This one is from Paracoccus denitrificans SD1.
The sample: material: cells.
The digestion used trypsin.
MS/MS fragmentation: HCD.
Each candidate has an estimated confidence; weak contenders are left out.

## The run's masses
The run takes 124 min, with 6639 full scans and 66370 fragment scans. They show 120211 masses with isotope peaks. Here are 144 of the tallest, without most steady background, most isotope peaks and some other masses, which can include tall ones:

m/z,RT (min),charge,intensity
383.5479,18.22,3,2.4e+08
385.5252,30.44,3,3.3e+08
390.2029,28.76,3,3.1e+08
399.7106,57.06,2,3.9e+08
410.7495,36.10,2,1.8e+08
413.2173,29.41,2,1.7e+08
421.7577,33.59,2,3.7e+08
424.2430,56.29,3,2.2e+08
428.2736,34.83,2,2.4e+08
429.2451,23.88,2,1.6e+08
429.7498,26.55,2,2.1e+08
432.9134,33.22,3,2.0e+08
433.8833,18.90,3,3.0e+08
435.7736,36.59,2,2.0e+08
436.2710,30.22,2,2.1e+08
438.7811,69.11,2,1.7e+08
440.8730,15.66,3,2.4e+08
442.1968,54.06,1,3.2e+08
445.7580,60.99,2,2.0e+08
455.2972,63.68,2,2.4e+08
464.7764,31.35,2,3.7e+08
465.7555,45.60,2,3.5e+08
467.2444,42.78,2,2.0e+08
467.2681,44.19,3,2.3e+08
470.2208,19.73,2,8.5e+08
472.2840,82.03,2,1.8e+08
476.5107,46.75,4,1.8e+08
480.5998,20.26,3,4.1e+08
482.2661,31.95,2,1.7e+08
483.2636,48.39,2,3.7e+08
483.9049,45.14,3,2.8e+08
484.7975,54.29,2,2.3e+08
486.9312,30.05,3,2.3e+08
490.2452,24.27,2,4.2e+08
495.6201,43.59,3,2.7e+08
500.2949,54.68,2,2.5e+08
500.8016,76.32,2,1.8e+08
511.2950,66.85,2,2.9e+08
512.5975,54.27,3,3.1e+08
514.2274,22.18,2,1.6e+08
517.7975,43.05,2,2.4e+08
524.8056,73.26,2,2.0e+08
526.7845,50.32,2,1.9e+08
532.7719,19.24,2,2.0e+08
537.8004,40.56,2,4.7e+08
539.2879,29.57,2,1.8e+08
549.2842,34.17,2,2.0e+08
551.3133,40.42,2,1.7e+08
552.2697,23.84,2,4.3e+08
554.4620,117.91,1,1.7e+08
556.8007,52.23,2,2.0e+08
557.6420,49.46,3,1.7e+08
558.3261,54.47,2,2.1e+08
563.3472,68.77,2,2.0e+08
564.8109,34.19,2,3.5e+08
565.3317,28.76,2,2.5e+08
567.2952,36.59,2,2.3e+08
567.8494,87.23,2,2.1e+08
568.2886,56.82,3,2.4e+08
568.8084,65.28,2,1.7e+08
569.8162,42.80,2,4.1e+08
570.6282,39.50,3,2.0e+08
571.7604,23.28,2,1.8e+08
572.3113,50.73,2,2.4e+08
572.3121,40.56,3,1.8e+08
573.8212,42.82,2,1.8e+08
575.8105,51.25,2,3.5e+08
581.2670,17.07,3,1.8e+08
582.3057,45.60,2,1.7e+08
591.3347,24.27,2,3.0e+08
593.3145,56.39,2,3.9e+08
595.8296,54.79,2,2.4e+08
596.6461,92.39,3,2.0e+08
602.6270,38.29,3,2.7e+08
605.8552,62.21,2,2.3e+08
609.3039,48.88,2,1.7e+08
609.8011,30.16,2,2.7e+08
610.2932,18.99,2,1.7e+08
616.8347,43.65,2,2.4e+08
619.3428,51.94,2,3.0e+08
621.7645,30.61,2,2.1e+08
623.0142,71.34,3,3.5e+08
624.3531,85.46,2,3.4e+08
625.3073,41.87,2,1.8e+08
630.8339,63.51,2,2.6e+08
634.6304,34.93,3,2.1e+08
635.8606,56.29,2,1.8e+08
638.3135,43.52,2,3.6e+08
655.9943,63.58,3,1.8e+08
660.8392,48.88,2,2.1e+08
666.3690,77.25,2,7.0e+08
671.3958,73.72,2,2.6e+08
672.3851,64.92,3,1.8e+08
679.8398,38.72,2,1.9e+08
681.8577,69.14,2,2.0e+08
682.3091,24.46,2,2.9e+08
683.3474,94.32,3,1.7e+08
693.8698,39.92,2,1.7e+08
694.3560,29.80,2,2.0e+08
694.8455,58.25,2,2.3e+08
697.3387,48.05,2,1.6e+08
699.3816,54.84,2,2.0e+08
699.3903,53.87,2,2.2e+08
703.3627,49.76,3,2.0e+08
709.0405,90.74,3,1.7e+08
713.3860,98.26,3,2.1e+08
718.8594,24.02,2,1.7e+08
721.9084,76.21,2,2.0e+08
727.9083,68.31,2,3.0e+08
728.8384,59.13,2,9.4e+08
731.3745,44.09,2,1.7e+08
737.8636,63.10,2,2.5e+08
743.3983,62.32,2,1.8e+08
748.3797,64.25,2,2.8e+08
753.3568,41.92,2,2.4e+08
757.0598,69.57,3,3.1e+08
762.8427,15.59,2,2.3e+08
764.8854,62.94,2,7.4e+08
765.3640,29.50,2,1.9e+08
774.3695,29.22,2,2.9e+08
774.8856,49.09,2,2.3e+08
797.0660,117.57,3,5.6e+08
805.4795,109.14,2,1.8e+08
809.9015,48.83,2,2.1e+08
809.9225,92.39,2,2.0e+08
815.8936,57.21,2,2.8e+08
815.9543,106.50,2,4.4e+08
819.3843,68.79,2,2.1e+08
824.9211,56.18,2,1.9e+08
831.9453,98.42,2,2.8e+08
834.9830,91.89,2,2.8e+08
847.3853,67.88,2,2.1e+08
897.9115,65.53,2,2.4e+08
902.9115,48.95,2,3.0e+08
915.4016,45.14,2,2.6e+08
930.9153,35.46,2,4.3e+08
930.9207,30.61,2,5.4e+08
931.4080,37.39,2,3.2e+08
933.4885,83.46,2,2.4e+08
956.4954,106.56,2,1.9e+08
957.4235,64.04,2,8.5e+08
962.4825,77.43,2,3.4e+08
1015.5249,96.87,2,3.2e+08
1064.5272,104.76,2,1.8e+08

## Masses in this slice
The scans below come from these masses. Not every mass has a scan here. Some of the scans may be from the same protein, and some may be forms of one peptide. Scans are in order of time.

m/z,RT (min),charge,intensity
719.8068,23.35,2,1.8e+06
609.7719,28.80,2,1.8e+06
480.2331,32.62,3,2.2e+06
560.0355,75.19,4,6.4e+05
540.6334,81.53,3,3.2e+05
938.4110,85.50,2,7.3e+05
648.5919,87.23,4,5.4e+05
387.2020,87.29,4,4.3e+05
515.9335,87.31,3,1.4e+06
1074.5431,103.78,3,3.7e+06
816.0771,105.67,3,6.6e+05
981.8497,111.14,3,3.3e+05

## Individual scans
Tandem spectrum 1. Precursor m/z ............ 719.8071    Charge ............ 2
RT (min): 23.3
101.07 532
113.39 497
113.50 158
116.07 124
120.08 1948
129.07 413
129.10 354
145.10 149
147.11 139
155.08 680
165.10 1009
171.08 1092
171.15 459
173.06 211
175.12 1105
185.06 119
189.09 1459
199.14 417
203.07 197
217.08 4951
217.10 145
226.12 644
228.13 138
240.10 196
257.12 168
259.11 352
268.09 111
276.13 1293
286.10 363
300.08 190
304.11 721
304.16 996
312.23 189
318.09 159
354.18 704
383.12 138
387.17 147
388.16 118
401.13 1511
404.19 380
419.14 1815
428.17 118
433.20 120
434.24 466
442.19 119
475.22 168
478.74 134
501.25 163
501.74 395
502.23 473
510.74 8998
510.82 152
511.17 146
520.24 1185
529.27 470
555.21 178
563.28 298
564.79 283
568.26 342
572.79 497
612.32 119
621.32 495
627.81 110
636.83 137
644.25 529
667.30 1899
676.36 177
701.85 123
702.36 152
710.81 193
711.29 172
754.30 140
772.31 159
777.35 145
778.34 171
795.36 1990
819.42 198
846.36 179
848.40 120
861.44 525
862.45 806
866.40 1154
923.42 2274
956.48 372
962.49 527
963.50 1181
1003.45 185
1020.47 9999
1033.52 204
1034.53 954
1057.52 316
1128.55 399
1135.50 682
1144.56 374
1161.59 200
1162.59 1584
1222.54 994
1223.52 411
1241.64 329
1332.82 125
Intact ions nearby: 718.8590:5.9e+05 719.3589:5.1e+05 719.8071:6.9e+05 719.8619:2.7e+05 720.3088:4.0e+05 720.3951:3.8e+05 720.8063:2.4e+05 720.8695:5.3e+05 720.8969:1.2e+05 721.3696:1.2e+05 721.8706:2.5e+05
Top hit: TDSDPGAQFSEER (prob. 0.99)
Protein: Peptidase M16 domain protein (Pden_2715, A1B5K5)
Interpreted peaks: 175.12 y1 +R; 304.16 y2 +E; 433.20 y3 +E; 520.24 y4 +S; 667.30 y5 +F; 795.36 y6 +Q; 866.40 y7 +A; 923.42 y8 +G; 1020.47 y9 +P; 510.74 y9(2+); 1135.50 y10 +D; 568.26 y10(2+); 1222.54 y11 +S; 217.08 b2 +TD; 304.11 b3 +S; 419.14 b4 +D; 644.25 b7 +PGA; 772.31 b8 +Q; 502.23 y4-H2O; 777.35 y6-H2O; 778.34 y6-NH3; 1003.45 y9-NH3; 501.74 y9-H2O(2+); 286.10 b3-H2O; 401.13 b4-H2O; 555.21 b6-H2O; 754.30 b8-H2O; 189.09 a2; 710.81 p-H2O(2+); 711.29 p-NH3(2+); 129.07 internal-GA; 155.08 internal-PG; 185.06 internal-DS-H2O; 203.07 internal-DS; 226.12 internal-PGA; 257.12 internal-GAQ; 300.08 internal-DSD-H2O; 318.09 internal-DSD; 354.18 internal-PGAQ; 501.25 internal-PGAQF; 101.07 Q immonium; 120.08 F immonium
Looks chimeric with: FQQATGQLESTAR, 2+, precursor 718.86. Ions: 276.13 b2; 404.19 b3; 434.24 y4; 563.28 y5; 861.44 y8; 962.49 y9; 1033.52 y10; 1161.59 y11

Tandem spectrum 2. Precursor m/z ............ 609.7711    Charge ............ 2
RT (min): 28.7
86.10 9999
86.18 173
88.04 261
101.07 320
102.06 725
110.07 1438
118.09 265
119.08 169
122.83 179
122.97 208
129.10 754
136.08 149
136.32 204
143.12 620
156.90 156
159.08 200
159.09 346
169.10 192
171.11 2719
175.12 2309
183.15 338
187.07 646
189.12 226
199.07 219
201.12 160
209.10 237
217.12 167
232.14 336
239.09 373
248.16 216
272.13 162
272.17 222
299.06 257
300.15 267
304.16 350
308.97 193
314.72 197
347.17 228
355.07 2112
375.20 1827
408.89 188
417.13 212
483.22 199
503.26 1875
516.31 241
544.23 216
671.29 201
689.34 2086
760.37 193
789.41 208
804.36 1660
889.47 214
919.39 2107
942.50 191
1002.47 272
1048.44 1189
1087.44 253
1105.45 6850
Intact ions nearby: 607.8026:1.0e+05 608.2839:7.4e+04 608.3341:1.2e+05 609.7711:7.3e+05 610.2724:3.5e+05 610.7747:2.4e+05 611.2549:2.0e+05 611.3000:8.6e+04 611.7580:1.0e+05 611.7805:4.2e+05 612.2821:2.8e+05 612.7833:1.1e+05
Top hit: IGEDDWQAER (prob. 0.99)
Protein: Peptidase M16 domain protein (Pden_2715, A1B5K5)
Interpreted peaks: 175.12 y1 +R; 304.16 y2 +E; 375.20 y3 +A; 503.26 y4 +Q; 689.34 y5 +W; 804.36 y6 +D; 919.39 y7 +D; 1048.44 y8 +E; 1105.45 y9 +G; 171.11 b2 +IG; 300.15 b3 +E; 1087.44 y9-H2O; 544.23 y9-H2O(2+); 143.12 a2; 159.08 internal-GE-CO; 187.07 internal-GE; 86.10 L/I immonium; 88.04 D immonium; 101.07 Q immonium; 102.06 E immonium; 159.09 W immonium

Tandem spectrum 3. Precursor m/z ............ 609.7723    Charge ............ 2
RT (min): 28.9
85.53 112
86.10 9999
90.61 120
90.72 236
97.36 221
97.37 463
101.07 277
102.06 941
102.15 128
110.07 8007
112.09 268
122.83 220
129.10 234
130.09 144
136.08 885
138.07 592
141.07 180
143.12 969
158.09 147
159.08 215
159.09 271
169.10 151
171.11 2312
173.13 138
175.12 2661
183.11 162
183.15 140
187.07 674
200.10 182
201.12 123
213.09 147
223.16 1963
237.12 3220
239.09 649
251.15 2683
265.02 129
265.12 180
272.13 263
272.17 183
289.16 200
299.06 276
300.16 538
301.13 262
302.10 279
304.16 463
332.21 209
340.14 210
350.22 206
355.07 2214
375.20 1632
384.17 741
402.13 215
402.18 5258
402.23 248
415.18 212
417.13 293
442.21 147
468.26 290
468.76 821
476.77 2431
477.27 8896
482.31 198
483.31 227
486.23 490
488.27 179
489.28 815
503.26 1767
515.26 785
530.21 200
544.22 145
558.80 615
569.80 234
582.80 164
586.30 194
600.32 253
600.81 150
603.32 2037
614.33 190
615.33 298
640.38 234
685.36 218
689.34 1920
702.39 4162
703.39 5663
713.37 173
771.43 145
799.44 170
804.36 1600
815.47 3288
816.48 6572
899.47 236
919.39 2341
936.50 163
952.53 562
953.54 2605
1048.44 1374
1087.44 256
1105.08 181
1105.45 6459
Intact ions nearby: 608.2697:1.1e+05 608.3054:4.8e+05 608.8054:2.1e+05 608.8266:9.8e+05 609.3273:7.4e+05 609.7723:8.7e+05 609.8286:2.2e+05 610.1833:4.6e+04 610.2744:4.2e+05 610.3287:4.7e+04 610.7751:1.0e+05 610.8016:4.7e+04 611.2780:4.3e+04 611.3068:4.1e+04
Same precursor as scan 2 and at about the same time. The peaks in common include that scan's y2, y3, y4, y5, y6, y7, y8 and y9.
Top hit: IGEDDWQAER (prob. 0.99)
Protein: Peptidase M16 domain protein (Pden_2715, A1B5K5)
Interpreted peaks: 175.12 y1 +R; 304.16 y2 +E; 375.20 y3 +A; 503.26 y4 +Q; 689.34 y5 +W; 804.36 y6 +D; 919.39 y7 +D; 1048.44 y8 +E; 1105.45 y9 +G; 171.11 b2 +IG; 300.16 b3 +E; 415.18 b4 +D; 530.21 b5 +D; 158.09 y1-NH3; 486.23 y4-NH3; 1087.44 y9-H2O; 544.22 y9-H2O(2+); 143.12 a2; 302.10 internal-GED; 417.13 internal-GEDD; 86.10 L/I immonium; 101.07 Q immonium; 102.06 E immonium; 112.09 R-NH3 immonium; 159.09 W immonium
Looks chimeric with: TYHLVNSINR, 2+, precursor 608.83. Ions: 265.12 b2; 289.16 y2; 402.18 b3; 489.28 y4; 515.26 b4; 603.32 y5; 614.33 b5; 702.39 y6; 815.47 y7; 952.53 y8

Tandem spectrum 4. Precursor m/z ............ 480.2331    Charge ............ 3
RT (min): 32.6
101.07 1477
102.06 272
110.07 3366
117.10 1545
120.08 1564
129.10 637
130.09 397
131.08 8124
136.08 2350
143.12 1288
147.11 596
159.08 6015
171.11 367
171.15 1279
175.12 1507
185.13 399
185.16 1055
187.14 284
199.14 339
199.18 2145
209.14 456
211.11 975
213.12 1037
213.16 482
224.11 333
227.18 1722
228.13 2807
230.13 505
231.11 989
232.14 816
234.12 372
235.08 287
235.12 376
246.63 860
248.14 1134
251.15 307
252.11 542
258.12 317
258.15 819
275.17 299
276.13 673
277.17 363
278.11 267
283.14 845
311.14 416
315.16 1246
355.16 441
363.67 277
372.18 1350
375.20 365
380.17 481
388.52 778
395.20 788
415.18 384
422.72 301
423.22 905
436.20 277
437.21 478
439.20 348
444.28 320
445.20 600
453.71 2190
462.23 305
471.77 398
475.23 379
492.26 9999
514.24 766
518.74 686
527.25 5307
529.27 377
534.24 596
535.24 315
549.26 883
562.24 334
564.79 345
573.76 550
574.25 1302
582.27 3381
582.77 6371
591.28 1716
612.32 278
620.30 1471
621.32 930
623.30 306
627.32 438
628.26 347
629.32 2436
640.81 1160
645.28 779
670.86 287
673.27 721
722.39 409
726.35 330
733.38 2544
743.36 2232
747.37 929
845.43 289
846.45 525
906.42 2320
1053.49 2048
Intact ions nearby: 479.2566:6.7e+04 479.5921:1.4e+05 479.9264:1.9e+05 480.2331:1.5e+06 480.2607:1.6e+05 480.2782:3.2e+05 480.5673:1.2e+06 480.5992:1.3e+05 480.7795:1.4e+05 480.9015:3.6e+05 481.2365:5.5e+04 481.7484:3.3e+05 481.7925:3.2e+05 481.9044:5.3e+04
Top hit: SAVQFYNHPYGR (prob. 0.99)
Protein: Peptidase M16 domain protein (Pden_2715, A1B5K5)
Interpreted peaks: 175.12 y1 +R; 232.14 y2 +G; 395.20 y3 +Y; 492.26 y4 +P; 246.63 y4(2+); 629.32 y5 +H; 315.16 y5(2+); 743.36 y6 +N; 372.18 y6(2+); 906.42 y7 +Y; 453.71 y7(2+); 1053.49 y8 +F; 527.25 y8(2+); 591.28 y9(2+) +Q; 640.81 y10(2+) +V; 159.08 b2 +SA; 258.15 b3 +V; 475.23 y4-NH3; 363.67 y6-NH3(2+); 445.20 y7-NH3(2+); 518.74 y8-NH3(2+); 582.77 y9-NH3(2+); 514.24 b9-NH3(2+); 131.08 a2; 143.12 internal-AV-CO; 171.11 internal-AV; 224.11 internal-NH-CO; 228.13 internal-VQ; 235.12 internal-HP; 248.14 internal-QF-CO; 252.11 internal-NH; 276.13 internal-QF; 278.11 internal-YN; 283.14 internal-FY-CO; 311.14 internal-FY; 375.20 internal-VQF; 415.18 internal-YNH; 439.20 internal-QFY; 562.24 internal-FYNH; 101.07 Q immonium; 110.07 H immonium; 120.08 F immonium; 136.08 Y immonium

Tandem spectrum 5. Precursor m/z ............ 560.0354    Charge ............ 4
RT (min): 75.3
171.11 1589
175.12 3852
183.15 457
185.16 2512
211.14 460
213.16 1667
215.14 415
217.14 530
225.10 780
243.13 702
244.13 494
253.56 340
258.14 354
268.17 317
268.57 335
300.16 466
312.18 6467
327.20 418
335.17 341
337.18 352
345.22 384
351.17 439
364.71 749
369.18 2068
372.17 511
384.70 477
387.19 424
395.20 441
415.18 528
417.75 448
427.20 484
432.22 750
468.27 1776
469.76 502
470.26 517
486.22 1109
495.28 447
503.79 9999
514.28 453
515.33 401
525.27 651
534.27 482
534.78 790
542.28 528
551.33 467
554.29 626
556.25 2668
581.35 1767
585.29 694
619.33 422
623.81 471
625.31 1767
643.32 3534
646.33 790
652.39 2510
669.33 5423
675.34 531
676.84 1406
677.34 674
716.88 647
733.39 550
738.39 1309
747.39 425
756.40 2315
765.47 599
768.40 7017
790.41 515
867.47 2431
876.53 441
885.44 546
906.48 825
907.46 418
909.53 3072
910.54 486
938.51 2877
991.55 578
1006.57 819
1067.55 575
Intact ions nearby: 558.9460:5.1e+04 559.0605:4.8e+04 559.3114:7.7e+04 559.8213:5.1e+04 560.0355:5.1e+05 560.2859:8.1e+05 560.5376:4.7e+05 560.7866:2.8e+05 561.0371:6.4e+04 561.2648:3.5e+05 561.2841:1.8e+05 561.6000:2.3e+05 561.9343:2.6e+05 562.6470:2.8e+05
Top hit: GISHFTLEN[Deamidated]GLEAVVIEDHR (prob. 0.90)
Protein: Peptidase M16 domain protein (Pden_2715, A1B5K5)
Interpreted peaks: 175.12 y1 +R; 312.18 y2 +H; 427.20 y3 +D; 556.25 y4 +E; 669.33 y5 +I; 335.17 y5(2+); 768.40 y6 +V; 384.70 y6(2+); 867.47 y7 +V; 938.51 y8 +A; 469.76 y8(2+); 1067.55 y9 +E; 534.27 y9(2+); 619.33 y11(2+) +GL; 676.84 y12(2+) +N[Deamidated]; 171.11 b2 +GI; 258.14 b3 +S; 395.20 b4 +H; 542.28 b5 +F; 643.32 b6 +T; 756.40 b7 +L; 885.44 b8 +E; 525.27 y9-H2O(2+); 625.31 b6-H2O; 738.39 b7-H2O; 514.28 a5; 185.16 internal-VI-CO; 213.16 internal-VI; 215.14 internal-TL; 225.10 internal-SH; 243.13 internal-LE; 300.16 internal-GLE; 372.17 internal-SHF; 415.18 internal-LEN[Deamidated]G; 470.26 y8(2+)+i

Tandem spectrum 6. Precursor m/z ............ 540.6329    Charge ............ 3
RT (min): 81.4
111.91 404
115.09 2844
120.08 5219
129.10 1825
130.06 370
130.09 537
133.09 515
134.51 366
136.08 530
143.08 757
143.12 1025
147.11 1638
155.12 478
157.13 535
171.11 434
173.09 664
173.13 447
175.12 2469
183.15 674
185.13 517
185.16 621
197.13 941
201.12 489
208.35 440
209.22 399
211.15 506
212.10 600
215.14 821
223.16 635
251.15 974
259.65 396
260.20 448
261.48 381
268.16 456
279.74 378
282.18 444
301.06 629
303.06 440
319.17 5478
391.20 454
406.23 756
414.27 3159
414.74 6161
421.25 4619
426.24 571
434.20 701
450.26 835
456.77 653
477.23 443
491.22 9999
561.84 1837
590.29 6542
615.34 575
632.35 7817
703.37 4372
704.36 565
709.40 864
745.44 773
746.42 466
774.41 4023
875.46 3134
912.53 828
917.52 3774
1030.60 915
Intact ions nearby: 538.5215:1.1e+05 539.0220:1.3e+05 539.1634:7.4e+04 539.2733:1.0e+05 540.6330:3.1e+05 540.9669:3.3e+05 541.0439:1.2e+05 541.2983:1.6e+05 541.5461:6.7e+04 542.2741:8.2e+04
Top hit: HLGLPNITALVGDGSR (prob. 0.99)
Protein: Protein-L-isoaspartate O-methyltransferase (pcm, A1B5M0)
Interpreted peaks: 175.12 y1 +R; 319.17 y3 +GS; 434.20 y4 +D; 491.22 y5 +G; 590.29 y6 +V; 703.37 y7 +L; 774.41 y8 +A; 875.46 y9 +T; 251.15 b2 +HL; 421.25 b4 +GL; 259.65 b5(2+) +P; 632.35 b6 +N; 745.44 b7 +I; 917.52 b9 +TA; 1030.60 b10 +L; 414.74 b8-H2O(2+); 450.26 b9-H2O(2+); 223.16 a2; 143.12 internal-LG-CO; 157.13 internal-AL-CO; 171.11 internal-LG; 173.09 internal-TA; 183.15 internal-LP-CO; 185.13 internal-AL; 197.13 internal-IT-H2O; 211.15 internal-LP; 212.10 internal-PN; 215.14 internal-IT; 268.16 internal-GLP; 426.24 internal-PNIT

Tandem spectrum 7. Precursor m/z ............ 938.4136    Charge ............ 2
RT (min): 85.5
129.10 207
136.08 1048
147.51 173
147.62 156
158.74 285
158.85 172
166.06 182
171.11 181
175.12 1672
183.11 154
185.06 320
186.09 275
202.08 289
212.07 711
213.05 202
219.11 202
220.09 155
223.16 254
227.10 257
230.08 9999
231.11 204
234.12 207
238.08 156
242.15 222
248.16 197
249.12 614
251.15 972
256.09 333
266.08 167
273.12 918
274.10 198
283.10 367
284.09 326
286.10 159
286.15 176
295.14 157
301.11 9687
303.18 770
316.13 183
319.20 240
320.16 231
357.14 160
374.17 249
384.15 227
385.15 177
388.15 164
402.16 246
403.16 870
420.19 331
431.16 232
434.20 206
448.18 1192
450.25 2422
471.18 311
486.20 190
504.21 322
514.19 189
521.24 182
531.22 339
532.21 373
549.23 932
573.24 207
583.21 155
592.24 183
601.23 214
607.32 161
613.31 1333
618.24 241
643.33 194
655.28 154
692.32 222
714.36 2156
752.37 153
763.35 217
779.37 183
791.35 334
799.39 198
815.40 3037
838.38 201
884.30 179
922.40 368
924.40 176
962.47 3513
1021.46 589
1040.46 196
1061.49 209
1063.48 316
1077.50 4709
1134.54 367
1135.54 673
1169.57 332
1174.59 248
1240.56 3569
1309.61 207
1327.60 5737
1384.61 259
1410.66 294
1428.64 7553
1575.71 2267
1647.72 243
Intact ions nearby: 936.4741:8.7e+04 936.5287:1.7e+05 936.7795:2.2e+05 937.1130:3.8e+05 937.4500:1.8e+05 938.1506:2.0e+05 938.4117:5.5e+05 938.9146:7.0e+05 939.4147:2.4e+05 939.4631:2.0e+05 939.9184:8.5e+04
Top hit: DNAFTSYDFTTYFQR (prob. 0.99)
Protein: Peptidase M16 domain protein (Pden_2715, A1B5K5)
Interpreted peaks: 175.12 y1 +R; 303.18 y2 +Q; 450.25 y3 +F; 613.31 y4 +Y; 714.36 y5 +T; 815.40 y6 +T; 962.47 y7 +F; 1077.50 y8 +D; 1240.56 y9 +Y; 1327.60 y10 +S; 1428.64 y11 +T; 1575.71 y12 +F; 230.08 b2 +DN; 301.11 b3 +A; 448.18 b4 +F; 549.23 b5 +T; 286.15 y2-NH3; 212.07 b2-H2O; 213.05 b2-NH3; 283.10 b3-H2O; 284.09 b3-NH3; 531.22 b5-H2O; 532.21 b5-NH3; 202.08 a2; 273.12 a3; 420.19 a4; 186.09 internal-NA; 219.11 internal-AF; 231.11 internal-FT-H2O; 249.12 internal-FT; 320.16 internal-AFT; 434.20 internal-NAFT; 136.08 Y immonium

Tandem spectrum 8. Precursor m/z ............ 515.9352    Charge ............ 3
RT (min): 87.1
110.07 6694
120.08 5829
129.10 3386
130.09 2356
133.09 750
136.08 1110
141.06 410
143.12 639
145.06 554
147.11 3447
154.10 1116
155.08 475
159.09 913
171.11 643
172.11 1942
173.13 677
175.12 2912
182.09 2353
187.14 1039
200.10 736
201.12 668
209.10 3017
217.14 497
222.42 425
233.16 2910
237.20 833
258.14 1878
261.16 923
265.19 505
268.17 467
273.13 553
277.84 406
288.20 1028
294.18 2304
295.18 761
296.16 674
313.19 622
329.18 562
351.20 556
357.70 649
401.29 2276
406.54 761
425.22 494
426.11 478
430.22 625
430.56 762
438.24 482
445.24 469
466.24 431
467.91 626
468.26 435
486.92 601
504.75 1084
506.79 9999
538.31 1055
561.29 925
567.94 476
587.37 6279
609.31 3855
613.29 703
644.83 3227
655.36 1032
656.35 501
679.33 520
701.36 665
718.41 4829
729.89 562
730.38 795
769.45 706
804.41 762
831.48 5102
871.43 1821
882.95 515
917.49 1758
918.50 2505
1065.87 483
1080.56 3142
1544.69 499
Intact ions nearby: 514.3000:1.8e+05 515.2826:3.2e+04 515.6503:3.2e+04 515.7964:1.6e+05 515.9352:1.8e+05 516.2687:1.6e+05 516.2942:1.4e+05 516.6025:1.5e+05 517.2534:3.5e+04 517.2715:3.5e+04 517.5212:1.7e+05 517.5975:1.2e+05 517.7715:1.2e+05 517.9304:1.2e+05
Top hit: SGIAHYLEHLMFK (prob. 0.99)
Protein: Peptidase M16 domain protein (Pden_2715, A1B5K5)
Interpreted peaks: 147.11 y1 +K; 294.18 y2 +F; 425.22 y3 +M; 538.31 y4 +L; 804.41 y6 +EH; 917.49 y7 +L; 1080.56 y8 +Y; 609.31 y9(2+) +H; 644.83 y10(2+) +A; 430.22 y10(3+); 701.36 y11(2+) +I; 467.91 y11(3+); 729.89 y12(2+) +G; 486.92 y12(3+); 145.06 b2 +SG; 258.14 b3 +I; 329.18 b4 +A; 466.24 b5 +H; 871.43 b8 +YLE; 504.75 b9(2+) +H; 561.29 b10(2+) +L; 129.10 y1-H2O; 130.09 y1-NH3; 438.24 a5; 110.07 H immonium; 120.08 F immonium; 136.08 Y immonium; 430.56 y10(3+)+i

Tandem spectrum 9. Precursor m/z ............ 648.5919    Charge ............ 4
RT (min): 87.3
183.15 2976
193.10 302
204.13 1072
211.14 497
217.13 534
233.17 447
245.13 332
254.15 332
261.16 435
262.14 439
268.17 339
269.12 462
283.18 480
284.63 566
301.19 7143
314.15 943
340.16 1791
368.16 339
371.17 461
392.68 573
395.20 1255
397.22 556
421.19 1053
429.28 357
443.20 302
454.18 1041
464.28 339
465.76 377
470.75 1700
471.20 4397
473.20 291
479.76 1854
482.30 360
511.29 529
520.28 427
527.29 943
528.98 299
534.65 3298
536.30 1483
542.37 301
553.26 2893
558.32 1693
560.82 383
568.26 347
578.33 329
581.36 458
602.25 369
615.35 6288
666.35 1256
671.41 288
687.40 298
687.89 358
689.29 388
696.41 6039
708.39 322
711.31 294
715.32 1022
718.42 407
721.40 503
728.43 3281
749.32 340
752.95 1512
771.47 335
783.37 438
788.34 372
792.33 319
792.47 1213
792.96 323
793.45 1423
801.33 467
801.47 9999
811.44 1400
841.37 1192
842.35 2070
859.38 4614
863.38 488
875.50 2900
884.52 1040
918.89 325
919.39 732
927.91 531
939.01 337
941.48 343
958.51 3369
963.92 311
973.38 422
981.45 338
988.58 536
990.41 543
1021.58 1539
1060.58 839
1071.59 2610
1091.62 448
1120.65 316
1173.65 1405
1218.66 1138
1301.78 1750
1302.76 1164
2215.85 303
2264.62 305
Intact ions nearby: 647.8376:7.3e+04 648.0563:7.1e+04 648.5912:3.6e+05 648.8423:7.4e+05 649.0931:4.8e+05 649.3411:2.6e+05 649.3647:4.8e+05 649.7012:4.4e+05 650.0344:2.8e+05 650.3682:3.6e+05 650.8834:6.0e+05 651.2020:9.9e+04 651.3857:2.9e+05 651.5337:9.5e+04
Top hit: no reliable match
Part of the spectrum fits: ETHAYSVAWADHEIDEALGYADK, 4+, precursor 648.55. Ions: 262.14 y2; 368.16 b3; 553.26 y5; 666.35 y6; 689.29 b6; 981.45 y9

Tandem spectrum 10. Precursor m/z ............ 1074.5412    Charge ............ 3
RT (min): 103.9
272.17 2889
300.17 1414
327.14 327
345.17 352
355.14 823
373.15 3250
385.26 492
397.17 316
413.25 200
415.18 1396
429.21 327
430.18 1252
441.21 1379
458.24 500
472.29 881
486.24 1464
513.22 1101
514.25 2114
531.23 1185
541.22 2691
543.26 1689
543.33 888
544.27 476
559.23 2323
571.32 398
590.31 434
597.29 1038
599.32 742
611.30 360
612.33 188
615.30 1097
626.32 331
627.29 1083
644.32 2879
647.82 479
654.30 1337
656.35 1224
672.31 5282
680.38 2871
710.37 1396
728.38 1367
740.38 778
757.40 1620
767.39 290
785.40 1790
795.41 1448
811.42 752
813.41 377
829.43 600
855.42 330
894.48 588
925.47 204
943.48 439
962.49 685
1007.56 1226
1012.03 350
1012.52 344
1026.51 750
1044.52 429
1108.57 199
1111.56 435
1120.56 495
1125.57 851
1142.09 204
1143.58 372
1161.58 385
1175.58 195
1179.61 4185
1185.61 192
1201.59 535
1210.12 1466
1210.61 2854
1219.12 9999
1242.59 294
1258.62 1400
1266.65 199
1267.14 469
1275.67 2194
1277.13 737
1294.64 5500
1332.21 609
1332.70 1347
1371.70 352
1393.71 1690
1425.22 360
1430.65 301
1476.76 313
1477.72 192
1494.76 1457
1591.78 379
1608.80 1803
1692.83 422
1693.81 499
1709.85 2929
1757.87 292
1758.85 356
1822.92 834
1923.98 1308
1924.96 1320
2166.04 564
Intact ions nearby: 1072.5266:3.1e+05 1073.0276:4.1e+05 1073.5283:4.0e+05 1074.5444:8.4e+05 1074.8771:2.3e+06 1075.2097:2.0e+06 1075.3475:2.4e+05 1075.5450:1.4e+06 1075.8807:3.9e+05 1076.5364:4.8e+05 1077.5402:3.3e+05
Top hit: unidentified

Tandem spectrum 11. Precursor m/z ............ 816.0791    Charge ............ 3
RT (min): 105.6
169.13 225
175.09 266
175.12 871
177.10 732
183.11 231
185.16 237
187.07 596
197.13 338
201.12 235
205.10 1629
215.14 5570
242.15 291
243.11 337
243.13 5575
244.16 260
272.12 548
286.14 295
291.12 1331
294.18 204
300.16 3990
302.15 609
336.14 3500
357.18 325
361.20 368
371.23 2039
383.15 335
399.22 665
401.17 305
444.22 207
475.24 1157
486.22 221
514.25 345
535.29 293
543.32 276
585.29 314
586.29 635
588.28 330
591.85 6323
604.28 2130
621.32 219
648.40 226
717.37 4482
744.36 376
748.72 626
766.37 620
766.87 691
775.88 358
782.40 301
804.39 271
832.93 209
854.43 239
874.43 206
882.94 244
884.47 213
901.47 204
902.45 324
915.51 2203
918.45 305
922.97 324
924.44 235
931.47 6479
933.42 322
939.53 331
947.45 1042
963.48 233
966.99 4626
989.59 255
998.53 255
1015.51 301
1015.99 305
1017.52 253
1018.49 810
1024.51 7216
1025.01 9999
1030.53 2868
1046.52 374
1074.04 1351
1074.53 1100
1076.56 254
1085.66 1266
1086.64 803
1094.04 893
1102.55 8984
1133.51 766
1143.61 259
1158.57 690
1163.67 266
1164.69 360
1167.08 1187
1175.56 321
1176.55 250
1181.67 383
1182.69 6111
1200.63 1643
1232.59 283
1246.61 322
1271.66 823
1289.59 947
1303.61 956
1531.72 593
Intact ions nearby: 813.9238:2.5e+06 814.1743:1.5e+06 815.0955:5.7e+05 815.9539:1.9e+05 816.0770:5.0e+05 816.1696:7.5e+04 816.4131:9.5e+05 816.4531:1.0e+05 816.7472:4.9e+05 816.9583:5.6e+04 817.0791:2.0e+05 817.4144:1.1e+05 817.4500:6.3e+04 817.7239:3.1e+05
Top hit: no reliable match

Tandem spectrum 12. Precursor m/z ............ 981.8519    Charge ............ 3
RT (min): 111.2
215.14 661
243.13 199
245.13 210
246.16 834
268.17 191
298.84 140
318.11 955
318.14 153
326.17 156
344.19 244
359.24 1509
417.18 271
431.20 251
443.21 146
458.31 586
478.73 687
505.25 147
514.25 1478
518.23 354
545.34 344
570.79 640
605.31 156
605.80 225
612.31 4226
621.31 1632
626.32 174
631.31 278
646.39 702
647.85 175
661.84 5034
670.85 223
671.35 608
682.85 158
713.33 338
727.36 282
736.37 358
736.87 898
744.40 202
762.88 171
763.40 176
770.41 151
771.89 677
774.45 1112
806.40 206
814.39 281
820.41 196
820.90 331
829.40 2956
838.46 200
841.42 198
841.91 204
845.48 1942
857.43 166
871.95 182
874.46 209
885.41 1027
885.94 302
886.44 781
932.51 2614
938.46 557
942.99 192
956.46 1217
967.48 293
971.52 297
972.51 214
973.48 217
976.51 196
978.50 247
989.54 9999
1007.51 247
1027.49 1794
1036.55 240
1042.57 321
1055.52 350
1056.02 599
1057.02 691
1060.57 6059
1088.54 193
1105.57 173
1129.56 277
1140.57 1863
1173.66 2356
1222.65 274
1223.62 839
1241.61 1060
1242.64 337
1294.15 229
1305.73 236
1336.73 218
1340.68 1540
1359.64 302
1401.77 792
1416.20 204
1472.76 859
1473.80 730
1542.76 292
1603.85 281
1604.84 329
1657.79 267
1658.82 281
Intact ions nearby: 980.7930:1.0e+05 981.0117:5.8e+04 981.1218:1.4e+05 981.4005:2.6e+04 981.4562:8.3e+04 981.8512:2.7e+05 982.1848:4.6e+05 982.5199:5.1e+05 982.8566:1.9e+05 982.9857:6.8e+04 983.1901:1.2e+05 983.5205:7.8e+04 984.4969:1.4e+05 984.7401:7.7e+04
Top hit: NRGEQQTAAALTVMADLLAGSAQTSVLAR (prob. 0.99)
Protein: Peptidase M16 domain protein (Pden_2715, A1B5K5)
Interpreted peaks: 246.16 y2 +AR; 359.24 y3 +L; 458.31 y4 +V; 545.34 y5 +S; 646.39 y6 +T; 774.45 y7 +Q; 845.48 y8 +A; 932.51 y9 +S; 989.54 y10 +G; 1060.57 y11 +A; 1173.66 y12 +L; 1401.77 y14 +DL; 1603.85 y16 +MA; 713.33 b6; 814.39 b7 +T; 885.41 b8 +A; 443.21 b8(2+); 956.46 b9 +A; 478.73 b9(2+); 1027.49 b10 +A; 514.25 b10(2+); 1140.57 b11 +L; 570.79 b11(2+); 1241.61 b12 +T; 621.31 b12(2+); 1340.68 b13 +V; 670.85 b13(2+); 736.37 b14(2+) +M; 1542.76 b15 +A; 771.89 b15(2+); 1657.79 b16 +D; 829.40 b16(2+); 885.94 b17(2+) +L; 971.52 y10-H2O; 972.51 y10-NH3; 1042.57 y11-H2O; 938.46 b9-H2O; 505.25 b10-H2O(2+); 1223.62 b12-H2O; 612.31 b12-H2O(2+); 661.84 b13-H2O(2+); 727.36 b14-H2O(2+); 762.88 b15-H2O(2+); 820.41 b16-H2O(2+); 820.90 b16-NH3(2+); 215.14 internal-LT; 318.11 internal-MAD; 417.18 internal-VMAD; 431.20 internal-MADL; 1604.84 y16+i

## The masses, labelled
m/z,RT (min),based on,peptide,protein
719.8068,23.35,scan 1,TDSDPGAQFSEER,Peptidase M16 domain protein (A1B5K5)
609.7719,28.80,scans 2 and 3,IGEDDWQAER,Peptidase M16 domain protein (A1B5K5)
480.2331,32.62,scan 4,SAVQFYNHPYGR,Peptidase M16 domain protein (A1B5K5)
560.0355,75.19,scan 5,GISHFTLEN[Deamidated]GLEAVVIEDHR,Peptidase M16 domain protein (A1B5K5)
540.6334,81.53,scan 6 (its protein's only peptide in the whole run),HLGLPNITALVGDGSR,pcm (rests on one peptide)
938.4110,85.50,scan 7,DNAFTSYDFTTYFQR,Peptidase M16 domain protein (A1B5K5)
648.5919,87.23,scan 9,unassigned,-
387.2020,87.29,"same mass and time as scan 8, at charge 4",SGIAHYLEHLMFK,Peptidase M16 domain protein (A1B5K5)
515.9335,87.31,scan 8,SGIAHYLEHLMFK,Peptidase M16 domain protein (A1B5K5)
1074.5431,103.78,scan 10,unassigned,-
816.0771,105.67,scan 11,unassigned,-
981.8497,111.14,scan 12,NRGEQQTAAALTVMADLLAGSAQTSVLAR,Peptidase M16 domain protein (A1B5K5)

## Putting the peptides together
- Scans 1, 2, 3, 4, 5, 7, 8 and 12: 7 peptides of Peptidase M16 domain protein (Pden_2715, A1B5K5). These scans cover residues 26-45, 67-79, 100-114, 136-145, 156-180 and 279-307 of its 472 residues.